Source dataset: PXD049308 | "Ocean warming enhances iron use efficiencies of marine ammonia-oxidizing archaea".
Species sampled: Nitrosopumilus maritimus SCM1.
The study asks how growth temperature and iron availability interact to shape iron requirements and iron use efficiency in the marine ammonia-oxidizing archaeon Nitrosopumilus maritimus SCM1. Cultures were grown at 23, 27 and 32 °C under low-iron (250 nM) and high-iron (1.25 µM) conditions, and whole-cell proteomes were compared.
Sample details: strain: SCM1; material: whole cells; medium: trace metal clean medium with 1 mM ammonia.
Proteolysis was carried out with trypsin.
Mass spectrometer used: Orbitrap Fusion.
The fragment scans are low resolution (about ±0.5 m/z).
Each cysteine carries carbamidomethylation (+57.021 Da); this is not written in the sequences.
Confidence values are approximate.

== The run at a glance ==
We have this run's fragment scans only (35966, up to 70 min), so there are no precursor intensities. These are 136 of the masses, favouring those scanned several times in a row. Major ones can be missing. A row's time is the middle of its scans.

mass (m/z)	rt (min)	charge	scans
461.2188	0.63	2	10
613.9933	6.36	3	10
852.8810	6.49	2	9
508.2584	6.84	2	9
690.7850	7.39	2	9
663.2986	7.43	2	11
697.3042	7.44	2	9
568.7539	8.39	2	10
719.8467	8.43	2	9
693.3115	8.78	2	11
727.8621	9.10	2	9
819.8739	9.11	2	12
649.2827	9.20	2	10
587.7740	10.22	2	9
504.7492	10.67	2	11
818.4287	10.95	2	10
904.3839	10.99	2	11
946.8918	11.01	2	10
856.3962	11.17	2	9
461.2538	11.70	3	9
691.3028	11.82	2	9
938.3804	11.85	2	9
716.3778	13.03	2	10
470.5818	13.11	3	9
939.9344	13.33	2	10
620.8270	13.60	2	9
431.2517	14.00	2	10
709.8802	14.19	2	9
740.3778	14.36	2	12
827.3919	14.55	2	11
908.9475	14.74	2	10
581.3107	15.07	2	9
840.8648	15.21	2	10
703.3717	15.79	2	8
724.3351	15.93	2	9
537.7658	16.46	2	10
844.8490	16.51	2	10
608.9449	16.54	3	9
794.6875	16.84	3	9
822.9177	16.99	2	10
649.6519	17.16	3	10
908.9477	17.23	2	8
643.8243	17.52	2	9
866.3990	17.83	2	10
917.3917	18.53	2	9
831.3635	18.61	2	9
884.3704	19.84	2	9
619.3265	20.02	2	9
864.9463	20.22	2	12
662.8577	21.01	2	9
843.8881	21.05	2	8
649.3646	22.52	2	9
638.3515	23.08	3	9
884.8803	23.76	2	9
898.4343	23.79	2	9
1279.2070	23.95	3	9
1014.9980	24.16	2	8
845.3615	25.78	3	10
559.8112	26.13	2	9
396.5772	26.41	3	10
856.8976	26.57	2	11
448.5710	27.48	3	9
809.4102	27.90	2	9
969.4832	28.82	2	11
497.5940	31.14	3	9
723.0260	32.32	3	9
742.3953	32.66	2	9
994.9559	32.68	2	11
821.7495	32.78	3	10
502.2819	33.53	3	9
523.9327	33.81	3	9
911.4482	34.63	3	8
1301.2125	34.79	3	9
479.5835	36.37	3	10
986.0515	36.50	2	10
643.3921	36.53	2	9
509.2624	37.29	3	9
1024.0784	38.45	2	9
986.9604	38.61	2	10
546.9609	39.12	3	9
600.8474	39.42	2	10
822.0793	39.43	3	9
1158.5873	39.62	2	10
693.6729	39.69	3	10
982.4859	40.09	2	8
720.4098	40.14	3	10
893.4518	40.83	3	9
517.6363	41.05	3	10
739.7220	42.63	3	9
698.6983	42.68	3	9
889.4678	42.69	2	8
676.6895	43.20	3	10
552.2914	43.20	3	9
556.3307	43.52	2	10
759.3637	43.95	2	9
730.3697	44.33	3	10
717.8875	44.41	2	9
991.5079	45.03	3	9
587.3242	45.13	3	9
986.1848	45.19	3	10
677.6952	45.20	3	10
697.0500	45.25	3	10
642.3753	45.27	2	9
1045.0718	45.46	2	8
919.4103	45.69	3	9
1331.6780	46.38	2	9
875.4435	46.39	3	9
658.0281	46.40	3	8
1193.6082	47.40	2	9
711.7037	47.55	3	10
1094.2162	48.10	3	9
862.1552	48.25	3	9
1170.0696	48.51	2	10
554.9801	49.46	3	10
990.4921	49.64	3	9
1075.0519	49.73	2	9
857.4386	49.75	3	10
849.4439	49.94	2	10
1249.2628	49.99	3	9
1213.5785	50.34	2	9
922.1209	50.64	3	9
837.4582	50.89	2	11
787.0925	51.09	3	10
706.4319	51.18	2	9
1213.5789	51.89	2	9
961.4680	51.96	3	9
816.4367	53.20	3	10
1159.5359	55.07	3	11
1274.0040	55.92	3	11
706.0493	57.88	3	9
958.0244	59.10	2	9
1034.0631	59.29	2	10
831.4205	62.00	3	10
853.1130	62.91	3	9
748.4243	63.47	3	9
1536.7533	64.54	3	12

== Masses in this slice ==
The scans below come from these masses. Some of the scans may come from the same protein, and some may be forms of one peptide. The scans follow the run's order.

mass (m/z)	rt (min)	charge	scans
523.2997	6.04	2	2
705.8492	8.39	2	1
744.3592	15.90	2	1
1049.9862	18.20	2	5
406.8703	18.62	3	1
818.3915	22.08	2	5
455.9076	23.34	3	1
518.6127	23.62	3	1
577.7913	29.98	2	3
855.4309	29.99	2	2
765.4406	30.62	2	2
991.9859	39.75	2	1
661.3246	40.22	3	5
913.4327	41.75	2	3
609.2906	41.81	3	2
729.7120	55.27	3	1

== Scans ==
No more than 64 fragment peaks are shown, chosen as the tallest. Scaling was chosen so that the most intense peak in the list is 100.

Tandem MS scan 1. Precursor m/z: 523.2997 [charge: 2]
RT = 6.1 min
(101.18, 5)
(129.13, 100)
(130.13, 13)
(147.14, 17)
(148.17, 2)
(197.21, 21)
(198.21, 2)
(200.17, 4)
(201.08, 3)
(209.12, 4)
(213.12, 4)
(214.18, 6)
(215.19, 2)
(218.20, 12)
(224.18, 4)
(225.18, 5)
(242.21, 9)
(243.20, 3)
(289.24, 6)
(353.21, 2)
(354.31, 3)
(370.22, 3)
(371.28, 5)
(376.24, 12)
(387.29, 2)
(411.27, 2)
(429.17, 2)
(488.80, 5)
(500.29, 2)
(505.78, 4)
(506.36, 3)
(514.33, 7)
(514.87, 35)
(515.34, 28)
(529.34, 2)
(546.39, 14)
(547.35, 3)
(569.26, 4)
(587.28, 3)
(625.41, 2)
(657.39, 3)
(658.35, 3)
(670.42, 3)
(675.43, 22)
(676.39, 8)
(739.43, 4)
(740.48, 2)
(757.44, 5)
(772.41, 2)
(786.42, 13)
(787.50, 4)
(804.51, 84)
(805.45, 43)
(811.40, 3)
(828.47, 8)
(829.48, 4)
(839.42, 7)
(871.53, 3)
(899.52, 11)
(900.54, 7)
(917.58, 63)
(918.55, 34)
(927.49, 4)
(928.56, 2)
Top candidate: KIEEGLSAAK [high]
Interpreted peaks: y_1 (147.14), y_2 (218.20), y_3 (289.24), y_4 (376.24), y_6 (546.39), y_7 (675.43), y_8 (804.51), y_9 (917.58), b_2 (242.21), b_3 (371.28), b_4 (500.29), b_6 (670.42), b_7 (757.44), b_8 (828.47), b_9 (899.52), y_1-H2O (129.13), y_2-H2O (200.17), y_7-H2O (657.39), y_7-NH3 (658.35), y_8-H2O (786.42), b_2-H2O (224.18), b_2-NH3 (225.18), b_3-H2O (353.21), b_3-NH3 (354.31), b_7-H2O (739.43), b_8-NH3 (811.40), a_1 (101.18), a_2 (214.18), a_9 (871.53), y_6 13C (547.35), y_7 13C (676.39), y_8 13C (805.45), b_8 13C (829.48), y_9 13C (918.55)

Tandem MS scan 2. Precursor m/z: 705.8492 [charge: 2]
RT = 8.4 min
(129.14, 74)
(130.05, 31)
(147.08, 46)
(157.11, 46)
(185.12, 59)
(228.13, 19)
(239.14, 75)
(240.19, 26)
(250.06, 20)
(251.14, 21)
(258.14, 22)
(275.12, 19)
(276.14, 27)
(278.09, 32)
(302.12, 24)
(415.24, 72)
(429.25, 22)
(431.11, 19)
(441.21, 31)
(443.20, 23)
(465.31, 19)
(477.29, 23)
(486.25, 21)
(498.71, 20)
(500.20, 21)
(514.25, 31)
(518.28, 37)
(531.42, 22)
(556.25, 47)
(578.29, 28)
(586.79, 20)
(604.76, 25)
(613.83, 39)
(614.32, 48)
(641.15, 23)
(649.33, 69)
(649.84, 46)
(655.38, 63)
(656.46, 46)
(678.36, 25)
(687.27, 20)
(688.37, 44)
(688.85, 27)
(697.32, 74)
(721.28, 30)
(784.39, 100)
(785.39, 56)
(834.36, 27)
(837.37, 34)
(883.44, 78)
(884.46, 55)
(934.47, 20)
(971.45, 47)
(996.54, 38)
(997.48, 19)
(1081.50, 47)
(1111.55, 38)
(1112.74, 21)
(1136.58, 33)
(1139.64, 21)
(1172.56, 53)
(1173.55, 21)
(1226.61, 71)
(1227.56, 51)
Top candidate: IADDLVEHNQEK [high]
Interpreted peaks: y_1 (147.08), y_2 (276.14), y_4 (518.28), y_5 (655.38), y_6 (784.39), y_7 (883.44), y_8 (996.54), y_8^2 (498.71), y_9 (1111.55), y_9^2 (556.25), y_10 (1226.61), y_10^2 (613.83), y_11^2 (649.33), b_2 (185.12), b_4 (415.24), y_1-H2O (129.14), y_2-H2O (258.14), y_10-H2O^2 (604.76), a_2 (157.11), a_5 or y_4-H2O (500.20), y_6 13C (785.39), y_7 13C (884.46), y_8 13C (997.48), y_9 13C (1112.74), y_10 13C (1227.56)

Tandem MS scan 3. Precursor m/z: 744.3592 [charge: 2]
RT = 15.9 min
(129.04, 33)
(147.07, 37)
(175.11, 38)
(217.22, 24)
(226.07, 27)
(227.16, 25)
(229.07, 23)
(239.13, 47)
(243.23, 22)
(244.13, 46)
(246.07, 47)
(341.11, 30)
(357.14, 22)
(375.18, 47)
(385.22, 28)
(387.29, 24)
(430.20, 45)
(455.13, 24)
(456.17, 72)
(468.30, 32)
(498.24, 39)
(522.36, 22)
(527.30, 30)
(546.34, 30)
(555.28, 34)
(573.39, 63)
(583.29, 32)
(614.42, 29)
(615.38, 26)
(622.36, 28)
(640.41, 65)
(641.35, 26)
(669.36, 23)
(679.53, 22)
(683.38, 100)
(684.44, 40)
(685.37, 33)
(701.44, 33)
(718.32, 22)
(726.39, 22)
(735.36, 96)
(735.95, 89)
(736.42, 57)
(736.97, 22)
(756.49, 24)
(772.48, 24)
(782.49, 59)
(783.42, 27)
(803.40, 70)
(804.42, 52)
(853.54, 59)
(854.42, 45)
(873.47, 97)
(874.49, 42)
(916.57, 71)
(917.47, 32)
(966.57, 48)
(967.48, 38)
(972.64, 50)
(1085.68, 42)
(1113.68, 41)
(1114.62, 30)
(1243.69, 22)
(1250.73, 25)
Top candidate: MNEFLAVHQENR [high]
Interpreted peaks: y_1 (175.11), y_4 (546.34), y_5 (683.38), y_6 (782.49), y_7 (853.54), y_8 (966.57), y_9 (1113.68), b_2 (246.07), b_3 (375.18), b_4 (522.36), b_2-NH3 (229.07), b_3-H2O (357.14), precursor-H2O^2 (735.36), y_5 13C (684.44), y_6 13C (783.42), y_8 13C (967.48), y_9 13C (1114.62)

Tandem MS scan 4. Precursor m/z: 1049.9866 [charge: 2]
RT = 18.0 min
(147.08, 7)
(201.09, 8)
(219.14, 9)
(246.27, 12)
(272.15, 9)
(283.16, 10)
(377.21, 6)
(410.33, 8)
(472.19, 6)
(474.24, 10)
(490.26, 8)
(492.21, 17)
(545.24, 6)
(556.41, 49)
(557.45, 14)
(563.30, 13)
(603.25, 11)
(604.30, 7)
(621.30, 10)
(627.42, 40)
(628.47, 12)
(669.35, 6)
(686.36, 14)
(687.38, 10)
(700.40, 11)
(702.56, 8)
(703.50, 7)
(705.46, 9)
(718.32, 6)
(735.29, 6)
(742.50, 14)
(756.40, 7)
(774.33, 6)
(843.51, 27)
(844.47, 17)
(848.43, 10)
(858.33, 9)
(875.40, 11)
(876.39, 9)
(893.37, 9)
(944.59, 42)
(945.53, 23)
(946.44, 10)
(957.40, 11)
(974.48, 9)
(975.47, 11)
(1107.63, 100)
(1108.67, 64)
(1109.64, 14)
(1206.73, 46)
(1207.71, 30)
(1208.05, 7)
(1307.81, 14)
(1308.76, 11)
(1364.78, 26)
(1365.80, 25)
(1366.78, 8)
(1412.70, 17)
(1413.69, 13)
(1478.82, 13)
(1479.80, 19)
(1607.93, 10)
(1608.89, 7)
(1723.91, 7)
Top candidate: MSASDENGTVYTTDAPNVVK [high]
Interpreted peaks: y_1 (147.08), y_2 (246.27), y_5 (556.41), y_6 (627.42), y_7 (742.50), y_8 (843.51), y_9 (944.59), y_10 (1107.63), y_11 (1206.73), y_12 (1307.81), y_13 (1364.78), y_14 (1478.82), y_15 (1607.93), b_2 (219.14), b_4 (377.21), b_5 (492.21), b_6 (621.30), b_7 (735.29), b_9 (893.37), b_2-H2O (201.09), b_3-H2O (272.15), b_5-H2O (474.24), b_6-H2O (603.25), b_7-NH3 (718.32), b_8-H2O (774.33), b_9-H2O (875.40), b_10-H2O (974.48), b_10-NH3 (975.47), y_5 13C (557.45), y_6 13C (628.47), y_8 13C (844.47), y_9 13C (945.53), y_10 13C (1108.67), y_11 13C (1207.71), y_12 13C (1308.76), y_13 13C (1365.80), y_15 13C (1608.89)

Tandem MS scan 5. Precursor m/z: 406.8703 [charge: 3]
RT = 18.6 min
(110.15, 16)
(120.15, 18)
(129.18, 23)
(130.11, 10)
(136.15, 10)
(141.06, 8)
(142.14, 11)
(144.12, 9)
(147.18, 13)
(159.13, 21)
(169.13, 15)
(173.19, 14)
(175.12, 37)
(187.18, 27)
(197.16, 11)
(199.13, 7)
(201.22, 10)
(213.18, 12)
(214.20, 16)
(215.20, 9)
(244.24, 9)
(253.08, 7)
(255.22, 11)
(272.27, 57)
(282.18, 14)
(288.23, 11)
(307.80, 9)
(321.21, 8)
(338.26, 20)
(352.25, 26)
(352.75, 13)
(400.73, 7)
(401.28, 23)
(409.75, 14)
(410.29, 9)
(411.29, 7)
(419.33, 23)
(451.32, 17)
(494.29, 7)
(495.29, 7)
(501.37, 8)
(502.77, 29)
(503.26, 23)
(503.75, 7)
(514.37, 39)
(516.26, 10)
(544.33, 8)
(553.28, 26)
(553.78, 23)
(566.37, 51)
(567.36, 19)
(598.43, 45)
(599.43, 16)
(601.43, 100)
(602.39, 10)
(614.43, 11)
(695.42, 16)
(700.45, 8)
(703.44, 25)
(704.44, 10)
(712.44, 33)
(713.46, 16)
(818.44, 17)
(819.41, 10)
Top candidate: ITGEDHFMLR [high]
Interpreted peaks: y_1 (175.12), y_2 (288.23), y_3 (419.33), y_4 (566.37), y_5 (703.44), y_5^2 (352.25), y_6 (818.44), y_6^2 (409.75), y_8^2 (502.77), y_9^2 (553.28), b_3 (272.27), b_5 (516.26), y_9-H2O^2 (544.33), b_2-H2O (197.16), a_2 (187.18), a_3 (244.24), immonium H (110.15), immonium F (120.15), y_4 13C (567.36), y_5 13C (704.44), y_6 13C (819.41)

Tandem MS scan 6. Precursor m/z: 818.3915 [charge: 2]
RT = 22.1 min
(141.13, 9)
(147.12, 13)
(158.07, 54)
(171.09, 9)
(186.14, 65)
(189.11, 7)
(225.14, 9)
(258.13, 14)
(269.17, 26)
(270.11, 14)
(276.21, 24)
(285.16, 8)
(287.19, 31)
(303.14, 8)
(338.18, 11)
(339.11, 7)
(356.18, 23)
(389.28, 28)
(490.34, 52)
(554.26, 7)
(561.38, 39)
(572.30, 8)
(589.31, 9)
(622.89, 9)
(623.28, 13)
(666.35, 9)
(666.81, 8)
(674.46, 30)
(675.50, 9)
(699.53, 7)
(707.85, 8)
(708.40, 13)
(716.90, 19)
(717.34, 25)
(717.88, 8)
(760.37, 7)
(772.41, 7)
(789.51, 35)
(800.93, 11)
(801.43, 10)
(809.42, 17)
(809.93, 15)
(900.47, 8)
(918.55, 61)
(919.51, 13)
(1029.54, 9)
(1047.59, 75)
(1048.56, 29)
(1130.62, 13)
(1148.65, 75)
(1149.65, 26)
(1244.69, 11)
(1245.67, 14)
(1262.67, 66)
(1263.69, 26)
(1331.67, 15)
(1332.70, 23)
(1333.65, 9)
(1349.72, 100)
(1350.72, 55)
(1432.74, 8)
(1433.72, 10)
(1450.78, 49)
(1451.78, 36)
Top candidate: NATSNTEEDLATLEK [high]
Interpreted peaks: y_1 (147.12), y_2 (276.21), y_3 (389.28), y_4 (490.34), y_5 (561.38), y_6 (674.46), y_7 (789.51), y_8 (918.55), y_9 (1047.59), y_10 (1148.65), y_11 (1262.67), y_12 (1349.72), y_13 (1450.78), b_2 (186.14), b_3 (287.19), b_6 (589.31), y_2-H2O (258.13), y_7-NH3 (772.41), y_8-H2O (900.47), y_9-H2O (1029.54), y_10-H2O (1130.62), y_11-H2O (1244.69), y_11-NH3 (1245.67), y_11-H2O^2 (622.89), y_12-H2O (1331.67), y_12-H2O^2 (666.35), y_13-H2O (1432.74), y_13-NH3 (1433.72), y_13-H2O^2 (716.90), b_3-H2O (269.17), b_4-H2O (356.18), b_6-NH3 (572.30), a_2 (158.07), y_12-NH3 or a_13 (1332.70), precursor-H2O^2 (809.42), y_8 13C (919.51), y_9 13C (1048.56), y_10 13C (1149.65), y_11 13C (1263.69), y_12 13C (1350.72), y_13 13C (1451.78)

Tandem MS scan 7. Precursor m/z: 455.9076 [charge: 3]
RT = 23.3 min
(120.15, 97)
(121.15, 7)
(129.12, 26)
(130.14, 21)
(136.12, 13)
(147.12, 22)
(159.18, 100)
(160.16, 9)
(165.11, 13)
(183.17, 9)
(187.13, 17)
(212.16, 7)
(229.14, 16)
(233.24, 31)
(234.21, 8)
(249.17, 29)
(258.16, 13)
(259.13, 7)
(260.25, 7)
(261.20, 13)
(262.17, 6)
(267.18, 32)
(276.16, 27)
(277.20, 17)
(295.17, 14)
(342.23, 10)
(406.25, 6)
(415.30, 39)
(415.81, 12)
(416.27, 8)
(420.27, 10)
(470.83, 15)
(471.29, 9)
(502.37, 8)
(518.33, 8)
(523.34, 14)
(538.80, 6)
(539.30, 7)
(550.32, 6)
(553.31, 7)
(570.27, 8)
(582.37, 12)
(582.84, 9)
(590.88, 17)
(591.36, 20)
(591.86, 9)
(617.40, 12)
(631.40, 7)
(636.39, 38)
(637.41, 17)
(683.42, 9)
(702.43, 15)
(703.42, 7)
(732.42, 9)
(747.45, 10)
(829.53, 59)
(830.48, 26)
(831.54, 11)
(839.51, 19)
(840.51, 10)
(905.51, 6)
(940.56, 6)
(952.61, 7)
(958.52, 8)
Top candidate: IFFEPDDNKLK [high]
Interpreted peaks: y_1 (147.12), y_4 (502.37), y_5 (617.40), y_6 (732.42), y_7 (829.53), y_7^2 (415.30), y_8 (958.52), y_9^2 (553.31), b_2 (261.20), y_1-H2O (129.12), y_7-H2O^2 (406.25), y_8-H2O (940.56), a_2 (233.24), immonium F (120.15), y_7 13C (830.48)

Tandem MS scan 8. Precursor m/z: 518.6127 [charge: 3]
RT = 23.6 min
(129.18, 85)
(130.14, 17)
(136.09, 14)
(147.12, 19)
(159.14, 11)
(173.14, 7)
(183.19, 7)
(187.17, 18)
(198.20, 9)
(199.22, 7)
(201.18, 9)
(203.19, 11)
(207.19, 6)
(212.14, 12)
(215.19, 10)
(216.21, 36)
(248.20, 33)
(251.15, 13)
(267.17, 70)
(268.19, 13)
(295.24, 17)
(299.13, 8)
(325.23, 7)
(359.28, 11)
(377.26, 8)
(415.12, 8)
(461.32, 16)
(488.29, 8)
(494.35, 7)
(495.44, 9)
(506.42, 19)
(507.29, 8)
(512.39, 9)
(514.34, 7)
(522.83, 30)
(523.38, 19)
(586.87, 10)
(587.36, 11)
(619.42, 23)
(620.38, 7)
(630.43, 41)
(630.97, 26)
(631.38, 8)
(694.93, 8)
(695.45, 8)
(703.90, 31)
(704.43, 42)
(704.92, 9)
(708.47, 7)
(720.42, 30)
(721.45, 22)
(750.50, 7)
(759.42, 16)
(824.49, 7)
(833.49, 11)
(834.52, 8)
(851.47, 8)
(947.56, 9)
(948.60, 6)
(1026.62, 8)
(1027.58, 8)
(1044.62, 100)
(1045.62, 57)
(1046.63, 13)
Top candidate: FFSKPNLTLEETK [high]
Interpreted peaks: y_1 (147.12), y_2 (248.20), y_3 (377.26), y_4 (506.42), y_5 (619.42), y_6 (720.42), y_7 (833.49), y_8 (947.56), y_9 (1044.62), y_9^2 (522.83), y_10^2 (586.87), y_11^2 (630.43), y_12^2 (703.90), b_2 (295.24), b_7 (834.52), y_1-H2O (129.18), y_3-H2O (359.28), y_4-H2O (488.29), y_9-H2O (1026.62), y_9-NH3 (1027.58), y_12-H2O^2 (694.93), a_2 (267.17), y_4 13C (507.29), y_5 13C (620.38), y_8 13C (948.60), y_9 13C (1045.62)

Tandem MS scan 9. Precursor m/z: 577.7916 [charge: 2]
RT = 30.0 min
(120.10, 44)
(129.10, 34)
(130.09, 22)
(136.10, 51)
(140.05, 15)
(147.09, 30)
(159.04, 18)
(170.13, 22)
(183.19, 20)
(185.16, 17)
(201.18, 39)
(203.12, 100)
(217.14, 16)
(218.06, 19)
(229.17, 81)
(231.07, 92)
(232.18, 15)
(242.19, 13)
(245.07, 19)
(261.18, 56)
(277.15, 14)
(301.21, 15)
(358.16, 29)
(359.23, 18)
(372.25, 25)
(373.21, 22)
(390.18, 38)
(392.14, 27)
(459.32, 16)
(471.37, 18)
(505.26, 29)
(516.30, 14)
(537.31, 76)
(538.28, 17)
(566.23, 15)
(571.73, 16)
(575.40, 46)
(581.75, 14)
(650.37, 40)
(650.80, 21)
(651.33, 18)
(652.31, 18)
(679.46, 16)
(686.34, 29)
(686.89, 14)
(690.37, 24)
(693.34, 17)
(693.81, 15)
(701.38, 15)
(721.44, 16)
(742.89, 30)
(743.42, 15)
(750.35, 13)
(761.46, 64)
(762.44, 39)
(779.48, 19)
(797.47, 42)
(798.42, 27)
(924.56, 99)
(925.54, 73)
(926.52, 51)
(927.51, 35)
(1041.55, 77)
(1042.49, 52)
Top candidate: IDEFLFENK [high]
Interpreted peaks: y_1 (147.09), y_2 (261.18), y_3 (390.18), y_4 (537.31), y_5 (650.37), y_6 (797.47), y_7 (926.52), y_8 (1041.55), b_2 (229.17), b_3 (358.16), b_4 (505.26), y_1-H2O (129.10), y_3-H2O (372.25), y_6-H2O (779.48), a_2 (201.18), immonium F (120.10), y_4 13C (538.28), y_6 13C (798.42), y_7 13C (927.51), y_8 13C (1042.49)

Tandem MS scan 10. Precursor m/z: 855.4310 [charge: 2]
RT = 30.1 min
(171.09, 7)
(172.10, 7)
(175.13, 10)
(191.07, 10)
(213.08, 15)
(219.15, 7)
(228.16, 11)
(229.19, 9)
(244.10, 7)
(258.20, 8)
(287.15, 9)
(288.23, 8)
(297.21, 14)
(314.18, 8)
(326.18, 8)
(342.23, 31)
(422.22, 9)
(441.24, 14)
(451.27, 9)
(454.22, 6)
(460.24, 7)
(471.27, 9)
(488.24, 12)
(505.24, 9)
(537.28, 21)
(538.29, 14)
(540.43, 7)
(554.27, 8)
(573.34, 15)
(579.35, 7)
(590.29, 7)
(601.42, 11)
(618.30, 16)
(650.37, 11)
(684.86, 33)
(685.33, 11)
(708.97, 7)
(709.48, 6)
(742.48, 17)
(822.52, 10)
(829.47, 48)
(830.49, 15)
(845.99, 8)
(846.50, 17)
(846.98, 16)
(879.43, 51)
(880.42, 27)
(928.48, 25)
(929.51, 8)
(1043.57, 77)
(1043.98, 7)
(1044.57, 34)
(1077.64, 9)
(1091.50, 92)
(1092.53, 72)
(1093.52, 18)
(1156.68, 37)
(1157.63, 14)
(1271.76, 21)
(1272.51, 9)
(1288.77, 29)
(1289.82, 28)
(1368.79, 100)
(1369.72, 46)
Top candidate: LGGNPDIDVSYQYLR [high]
Interpreted peaks: y_1 (175.13), y_2 (288.23), y_3 (451.27), y_4 (579.35), y_5 (742.48), y_6 (829.47), y_7 (928.48), y_8 (1043.57), y_9 (1156.68), y_10 (1271.76), y_11 (1368.79), y_11^2 (684.86), b_2 (171.09), b_3 (228.16), b_4 (342.23), b_6 (554.27), b_5-NH3 (422.22), b_6-NH3 (537.28), b_7-NH3 (650.37), a_4 (314.18), precursor-H2O^2 (846.50), y_6 13C (830.49), y_7 13C (929.51), y_9 13C (1157.63), y_11 13C (1369.72)

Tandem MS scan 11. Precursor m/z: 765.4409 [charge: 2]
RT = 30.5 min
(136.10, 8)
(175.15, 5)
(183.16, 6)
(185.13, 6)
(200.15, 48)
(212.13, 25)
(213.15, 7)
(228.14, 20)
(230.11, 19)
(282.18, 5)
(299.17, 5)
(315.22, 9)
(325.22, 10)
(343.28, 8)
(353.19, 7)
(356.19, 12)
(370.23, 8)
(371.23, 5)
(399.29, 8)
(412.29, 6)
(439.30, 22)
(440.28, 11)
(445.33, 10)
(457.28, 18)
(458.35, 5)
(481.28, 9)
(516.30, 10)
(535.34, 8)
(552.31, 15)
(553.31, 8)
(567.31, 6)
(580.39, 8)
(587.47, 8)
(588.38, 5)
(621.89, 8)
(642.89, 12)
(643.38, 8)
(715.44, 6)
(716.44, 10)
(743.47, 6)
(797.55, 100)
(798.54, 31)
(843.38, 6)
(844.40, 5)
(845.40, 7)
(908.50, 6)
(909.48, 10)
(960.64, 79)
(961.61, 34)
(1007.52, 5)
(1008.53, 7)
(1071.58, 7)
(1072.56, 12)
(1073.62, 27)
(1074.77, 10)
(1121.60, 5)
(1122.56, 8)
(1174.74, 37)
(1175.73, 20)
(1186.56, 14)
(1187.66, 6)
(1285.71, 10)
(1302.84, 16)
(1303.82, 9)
Top candidate: NIQTLYPIAAQVAK [high]
Interpreted peaks: y_4 (445.33), y_5 (516.30), y_6 (587.47), y_8 (797.55), y_8^2 (399.29), y_9 (960.64), y_9^2 (481.28), y_10 (1073.62), y_11 (1174.74), y_12 (1302.84), b_2 (228.14), b_3 (356.19), b_4 (457.28), y_3-H2O (299.17), y_12-NH3 (1285.71), y_12-H2O^2 (642.89), b_4-H2O (439.30), b_5-H2O (552.31), b_6-H2O (715.44), b_6-NH3 (716.44), a_2 (200.15), immonium Y (136.10), b_4 13C (458.35), y_8 13C (798.54), y_9 13C (961.61), y_10 13C (1074.77), y_11 13C (1175.73), y_12 13C (1303.82)

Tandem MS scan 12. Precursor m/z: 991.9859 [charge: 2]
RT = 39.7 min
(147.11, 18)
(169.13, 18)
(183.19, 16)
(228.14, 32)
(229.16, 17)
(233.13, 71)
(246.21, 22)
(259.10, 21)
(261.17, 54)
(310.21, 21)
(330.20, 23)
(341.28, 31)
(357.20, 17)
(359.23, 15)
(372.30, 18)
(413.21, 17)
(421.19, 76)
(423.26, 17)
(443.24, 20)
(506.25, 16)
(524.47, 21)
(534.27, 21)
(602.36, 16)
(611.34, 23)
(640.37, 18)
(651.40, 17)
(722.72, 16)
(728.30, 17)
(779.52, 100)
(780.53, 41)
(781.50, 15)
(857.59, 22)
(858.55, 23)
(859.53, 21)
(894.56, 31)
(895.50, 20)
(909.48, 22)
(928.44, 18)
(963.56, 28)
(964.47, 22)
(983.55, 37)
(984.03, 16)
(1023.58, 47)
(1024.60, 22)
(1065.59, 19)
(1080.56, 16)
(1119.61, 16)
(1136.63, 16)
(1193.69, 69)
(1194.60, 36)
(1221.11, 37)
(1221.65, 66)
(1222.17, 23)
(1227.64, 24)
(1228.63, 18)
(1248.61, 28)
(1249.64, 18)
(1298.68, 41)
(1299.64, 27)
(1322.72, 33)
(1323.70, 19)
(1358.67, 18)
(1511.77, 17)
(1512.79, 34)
Top candidate: none found

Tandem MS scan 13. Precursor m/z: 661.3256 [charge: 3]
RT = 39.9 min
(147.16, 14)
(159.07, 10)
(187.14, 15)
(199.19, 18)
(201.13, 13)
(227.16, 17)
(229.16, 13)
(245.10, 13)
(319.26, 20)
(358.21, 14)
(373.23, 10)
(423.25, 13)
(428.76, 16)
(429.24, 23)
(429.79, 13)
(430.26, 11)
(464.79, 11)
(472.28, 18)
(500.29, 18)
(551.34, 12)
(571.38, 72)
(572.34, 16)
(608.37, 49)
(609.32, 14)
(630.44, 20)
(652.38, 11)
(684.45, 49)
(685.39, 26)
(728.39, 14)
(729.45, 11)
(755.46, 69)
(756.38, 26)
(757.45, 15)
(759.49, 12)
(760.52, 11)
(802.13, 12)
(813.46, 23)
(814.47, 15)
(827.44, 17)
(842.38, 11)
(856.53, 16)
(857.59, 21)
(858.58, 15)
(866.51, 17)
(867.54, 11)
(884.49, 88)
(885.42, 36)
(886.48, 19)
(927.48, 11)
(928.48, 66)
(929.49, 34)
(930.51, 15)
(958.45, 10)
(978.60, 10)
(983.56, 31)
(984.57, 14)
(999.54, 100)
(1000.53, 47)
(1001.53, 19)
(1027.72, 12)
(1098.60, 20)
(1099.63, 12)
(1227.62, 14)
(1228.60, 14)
Top candidate: RADEVLEDAVEFGTMTAK [high]
Interpreted peaks: y_1 (147.16), y_3 (319.26), y_5 (551.34), y_6 (608.37), y_7 (755.46), y_8 (884.49), y_9 (983.56), b_4 (472.28), b_5 (571.38), b_6 (684.45), b_7 (813.46), b_8 (928.48), b_8^2 (464.79), b_9 (999.54), b_9^2 (500.29), b_10 (1098.60), b_11 (1227.62), y_8-H2O (866.51), b_5 13C (572.34), y_6 13C (609.32), b_6 13C (685.39), y_7 13C (756.38), b_7 13C (814.47), y_8-H2O 13C (867.54), y_8 13C (885.42), b_8 13C (929.49), y_9 13C (984.57), b_9 13C (1000.53), b_10 13C (1099.63)

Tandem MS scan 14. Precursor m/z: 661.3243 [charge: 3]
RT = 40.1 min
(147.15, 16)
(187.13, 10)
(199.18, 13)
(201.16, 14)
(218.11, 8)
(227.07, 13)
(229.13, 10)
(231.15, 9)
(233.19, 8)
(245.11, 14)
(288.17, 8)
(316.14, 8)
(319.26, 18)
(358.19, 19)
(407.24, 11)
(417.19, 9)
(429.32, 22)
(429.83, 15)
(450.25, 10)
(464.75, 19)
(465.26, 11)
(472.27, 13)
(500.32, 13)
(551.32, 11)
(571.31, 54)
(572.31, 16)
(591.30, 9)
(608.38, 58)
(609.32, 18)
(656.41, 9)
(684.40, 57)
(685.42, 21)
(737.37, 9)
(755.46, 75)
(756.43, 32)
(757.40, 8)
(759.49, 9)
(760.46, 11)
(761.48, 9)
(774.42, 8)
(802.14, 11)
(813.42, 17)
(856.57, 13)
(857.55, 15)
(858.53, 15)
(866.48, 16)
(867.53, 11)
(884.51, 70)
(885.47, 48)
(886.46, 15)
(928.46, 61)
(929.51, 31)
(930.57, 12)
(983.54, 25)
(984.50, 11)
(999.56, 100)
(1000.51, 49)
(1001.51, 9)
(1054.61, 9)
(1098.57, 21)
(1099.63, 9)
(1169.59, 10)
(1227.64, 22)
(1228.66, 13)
Same precursor as scan 13 and at about the same time. Recurring here: that scan's b_11, y_1, y_3, y_5, y_6, y_7, y_8 and y_9.
Top candidate: RADEVLEDAVEFGTMTAK [high]
Interpreted peaks: y_1 (147.15), y_2 (218.11), y_3 (319.26), y_4 (450.25), y_5 (551.32), y_6 (608.38), y_7 (755.46), y_8 (884.51), y_9 (983.54), y_10 (1054.61), y_11 (1169.59), b_4 (472.27), b_5 (571.31), b_6 (684.40), b_7 (813.42), b_7^2 (407.24), b_8 (928.46), b_8^2 (464.75), b_9 (999.56), b_9^2 (500.32), b_10 (1098.57), b_11 (1227.64), y_2-NH3 (201.16), y_6-NH3 (591.30), y_7-H2O (737.37), y_8-H2O (866.48), a_6 (656.41), b_5 13C (572.31), y_6 13C (609.32), b_6 13C (685.42), y_7 13C (756.43), y_8-H2O 13C (867.53), y_8 13C (885.47), b_8 13C (929.51), y_9 13C (984.50), b_9 13C (1000.51), b_10 13C (1099.63), b_11 13C (1228.66)

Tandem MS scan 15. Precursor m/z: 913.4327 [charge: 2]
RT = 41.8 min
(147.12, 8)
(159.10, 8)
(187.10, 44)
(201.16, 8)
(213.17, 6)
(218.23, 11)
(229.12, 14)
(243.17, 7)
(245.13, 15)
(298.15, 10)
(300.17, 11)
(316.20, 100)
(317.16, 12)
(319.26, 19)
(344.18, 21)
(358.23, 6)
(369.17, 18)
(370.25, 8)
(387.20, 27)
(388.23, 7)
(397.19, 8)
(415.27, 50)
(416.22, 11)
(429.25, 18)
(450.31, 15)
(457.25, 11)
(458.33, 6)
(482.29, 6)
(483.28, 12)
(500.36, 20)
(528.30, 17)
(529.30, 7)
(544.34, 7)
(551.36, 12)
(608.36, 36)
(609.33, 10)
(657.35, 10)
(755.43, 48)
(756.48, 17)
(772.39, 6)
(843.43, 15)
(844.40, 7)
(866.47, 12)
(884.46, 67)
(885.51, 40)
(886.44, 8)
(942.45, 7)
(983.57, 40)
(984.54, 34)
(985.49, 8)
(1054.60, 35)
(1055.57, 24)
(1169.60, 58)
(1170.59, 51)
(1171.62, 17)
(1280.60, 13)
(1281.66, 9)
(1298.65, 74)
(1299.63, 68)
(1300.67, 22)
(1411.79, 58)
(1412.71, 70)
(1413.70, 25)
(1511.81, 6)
Against scan 14, this peptide measures about 156.10 Da lighter. Shared peaks include scan 14's y_4, y_5, y_6, y_7, y_8, y_9, y_10 and y_11. Moved by the same mass: that scan's b_4 to 316.20 (b_3 here), b_5 to 415.27 (b_4 here), b_6 to 528.30 (b_5 here), b_7 to 657.35 (b_6 here), b_8 to 772.39 (b_7 here).
Top candidate: ADEVLEDAVEFGTMTAK [high]
Interpreted peaks: y_1 (147.12), y_2 (218.23), y_3 (319.26), y_4 (450.31), y_5 (551.36), y_6 (608.36), y_7 (755.43), y_8 (884.46), y_9 (983.57), y_10 (1054.60), y_11 (1169.60), y_12 (1298.65), y_13 (1411.79), b_2 (187.10), b_3 (316.20), b_4 (415.27), b_5 (528.30), b_6 (657.35), b_7 (772.39), b_8 (843.43), b_9 (942.45), y_2-NH3 (201.16), y_8-H2O (866.47), y_9-H2O^2 (483.28), y_12-H2O (1280.60), b_3-H2O (298.15), b_4-H2O (397.19), a_2 (159.10), a_4 (387.20), a_5 (500.36), b_4 13C (416.22), b_5 13C (529.30), y_6 13C (609.33), y_7 13C (756.48), b_8 13C (844.40), y_8 13C (885.51), y_10 13C (1055.57), y_11 13C (1170.59), y_12 13C (1299.63)

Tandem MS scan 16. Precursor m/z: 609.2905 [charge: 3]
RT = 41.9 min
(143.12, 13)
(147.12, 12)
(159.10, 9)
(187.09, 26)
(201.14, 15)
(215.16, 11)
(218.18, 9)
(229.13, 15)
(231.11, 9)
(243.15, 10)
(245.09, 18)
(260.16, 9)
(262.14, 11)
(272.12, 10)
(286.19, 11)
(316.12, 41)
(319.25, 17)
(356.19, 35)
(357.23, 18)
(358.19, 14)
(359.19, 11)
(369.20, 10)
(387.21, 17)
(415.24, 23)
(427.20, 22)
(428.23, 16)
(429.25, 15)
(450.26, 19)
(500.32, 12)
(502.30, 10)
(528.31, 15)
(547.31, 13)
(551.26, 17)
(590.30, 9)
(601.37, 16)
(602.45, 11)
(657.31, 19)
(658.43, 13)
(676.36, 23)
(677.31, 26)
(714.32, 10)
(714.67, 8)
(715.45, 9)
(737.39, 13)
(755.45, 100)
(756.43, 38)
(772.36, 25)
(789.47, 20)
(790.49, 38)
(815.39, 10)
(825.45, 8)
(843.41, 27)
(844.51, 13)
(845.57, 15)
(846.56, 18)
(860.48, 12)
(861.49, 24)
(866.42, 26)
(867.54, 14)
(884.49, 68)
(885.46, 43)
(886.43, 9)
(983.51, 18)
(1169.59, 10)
Same neutral mass as scan 15, in a different charge state and at about the same time. The peaks in common include scan 15's y_2, y_3, y_4, y_5, y_7, y_8, y_9 and y_11.
Top candidate: ADEVLEDAVEFGTMTAK [high]
Interpreted peaks: y_1 (147.12), y_2 (218.18), y_3 (319.25), y_4 (450.26), y_5 (551.26), y_7 (755.45), y_8 (884.49), y_9 (983.51), y_11 (1169.59), b_2 (187.09), b_3 (316.12), b_4 (415.24), b_5 (528.31), b_6 (657.31), b_7 (772.36), b_8 (843.41), y_2-NH3 (201.14), y_6-H2O (590.30), y_7-H2O (737.39), a_2 (159.10), a_5 (500.32), y_7 13C (756.43), b_8 13C (844.51), y_8 13C (885.46)

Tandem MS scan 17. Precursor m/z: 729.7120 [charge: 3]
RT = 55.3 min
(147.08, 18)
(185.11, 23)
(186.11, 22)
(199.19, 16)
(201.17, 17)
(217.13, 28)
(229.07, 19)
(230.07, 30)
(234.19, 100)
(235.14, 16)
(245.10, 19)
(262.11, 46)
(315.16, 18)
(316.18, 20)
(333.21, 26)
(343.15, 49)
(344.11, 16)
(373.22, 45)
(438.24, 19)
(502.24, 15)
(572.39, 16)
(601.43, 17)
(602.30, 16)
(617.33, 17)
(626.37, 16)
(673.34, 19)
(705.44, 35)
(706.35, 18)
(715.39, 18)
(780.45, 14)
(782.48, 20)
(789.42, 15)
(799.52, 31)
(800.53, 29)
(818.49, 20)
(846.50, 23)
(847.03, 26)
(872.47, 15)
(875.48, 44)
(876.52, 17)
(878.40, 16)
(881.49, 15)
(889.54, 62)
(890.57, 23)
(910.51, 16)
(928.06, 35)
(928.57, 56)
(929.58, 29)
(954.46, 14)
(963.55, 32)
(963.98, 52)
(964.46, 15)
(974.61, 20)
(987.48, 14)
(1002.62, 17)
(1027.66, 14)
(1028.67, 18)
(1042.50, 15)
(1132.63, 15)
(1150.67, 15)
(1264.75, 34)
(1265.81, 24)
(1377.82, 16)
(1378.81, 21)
Top candidate: NFAYENALDFIALGFKPEK [high]
Interpreted peaks: y_1 (147.08), y_3 (373.22), y_6 (705.44), y_7 (818.49), y_8 (889.54), y_9 (1002.62), y_9^2 (502.24), y_11 (1264.75), y_12 (1377.82), y_15^2 (846.50), y_16^2 (928.06), y_17^2 (963.98), b_2 (262.11), b_3 (333.21), y_10-NH3 (1132.63), b_2-NH3 (245.10), b_3-H2O (315.16), b_3-NH3 (316.18), a_2 (234.19), y_6 13C (706.35), y_8 13C (890.57), y_11 13C (1265.81)

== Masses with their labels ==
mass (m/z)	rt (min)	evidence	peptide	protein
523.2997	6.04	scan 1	KIEEGLSAAK	SHOCT domain-containing protein (A9A3I5)
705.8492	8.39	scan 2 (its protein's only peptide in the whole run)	IADDLVEHNQEK	Uncharacterized protein (A9A211) (rests on one peptide)
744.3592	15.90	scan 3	MNEFLAVHQENR	Tryptophan--tRNA ligase (A9A4T2)
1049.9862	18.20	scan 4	MSASDENGTVYTTDAPNVVK	Tryptophan--tRNA ligase (A9A4T2)
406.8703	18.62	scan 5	ITGEDHFMLR	Tryptophan--tRNA ligase (A9A4T2)
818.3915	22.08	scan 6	NATSNTEEDLATLEK	SHOCT domain-containing protein (A9A3I5)
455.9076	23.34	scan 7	IFFEPDDNKLK	Tryptophan--tRNA ligase (A9A4T2)
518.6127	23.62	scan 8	FFSKPNLTLEETK	Tryptophan--tRNA ligase (A9A4T2)
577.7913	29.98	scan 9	IDEFLFENK	Tryptophan--tRNA ligase (A9A4T2)
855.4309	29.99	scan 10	LGGNPDIDVSYQYLR	Tryptophan--tRNA ligase (A9A4T2)
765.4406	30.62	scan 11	NIQTLYPIAAQVAK	Tryptophan--tRNA ligase (A9A4T2)
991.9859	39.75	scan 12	not assigned	-
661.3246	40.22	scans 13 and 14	RADEVLEDAVEFGTMTAK	SHOCT domain-containing protein (A9A3I5)
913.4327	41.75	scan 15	ADEVLEDAVEFGTMTAK	SHOCT domain-containing protein (A9A3I5)
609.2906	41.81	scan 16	ADEVLEDAVEFGTMTAK	SHOCT domain-containing protein (A9A3I5)
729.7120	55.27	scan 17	NFAYENALDFIALGFKPEK	Tryptophan--tRNA ligase (A9A4T2)

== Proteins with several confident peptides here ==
- Scans 1, 6, 13, 14, 15 and 16: 4 peptides of SHOCT domain-containing protein (Nmar_1021, A9A3I5). These scans cover residues 27-44 and 71-95 of its 121 residues.
- Scans 3, 4, 5, 7, 8, 9, 10, 11 and 17: 9 peptides of Tryptophan--tRNA ligase (Nmar_1490, A9A4T2). These scans cover residues 42-51, 118-149, 158-171, 255-274, 295-320, 344-355 and 362-370 of its 370 residues.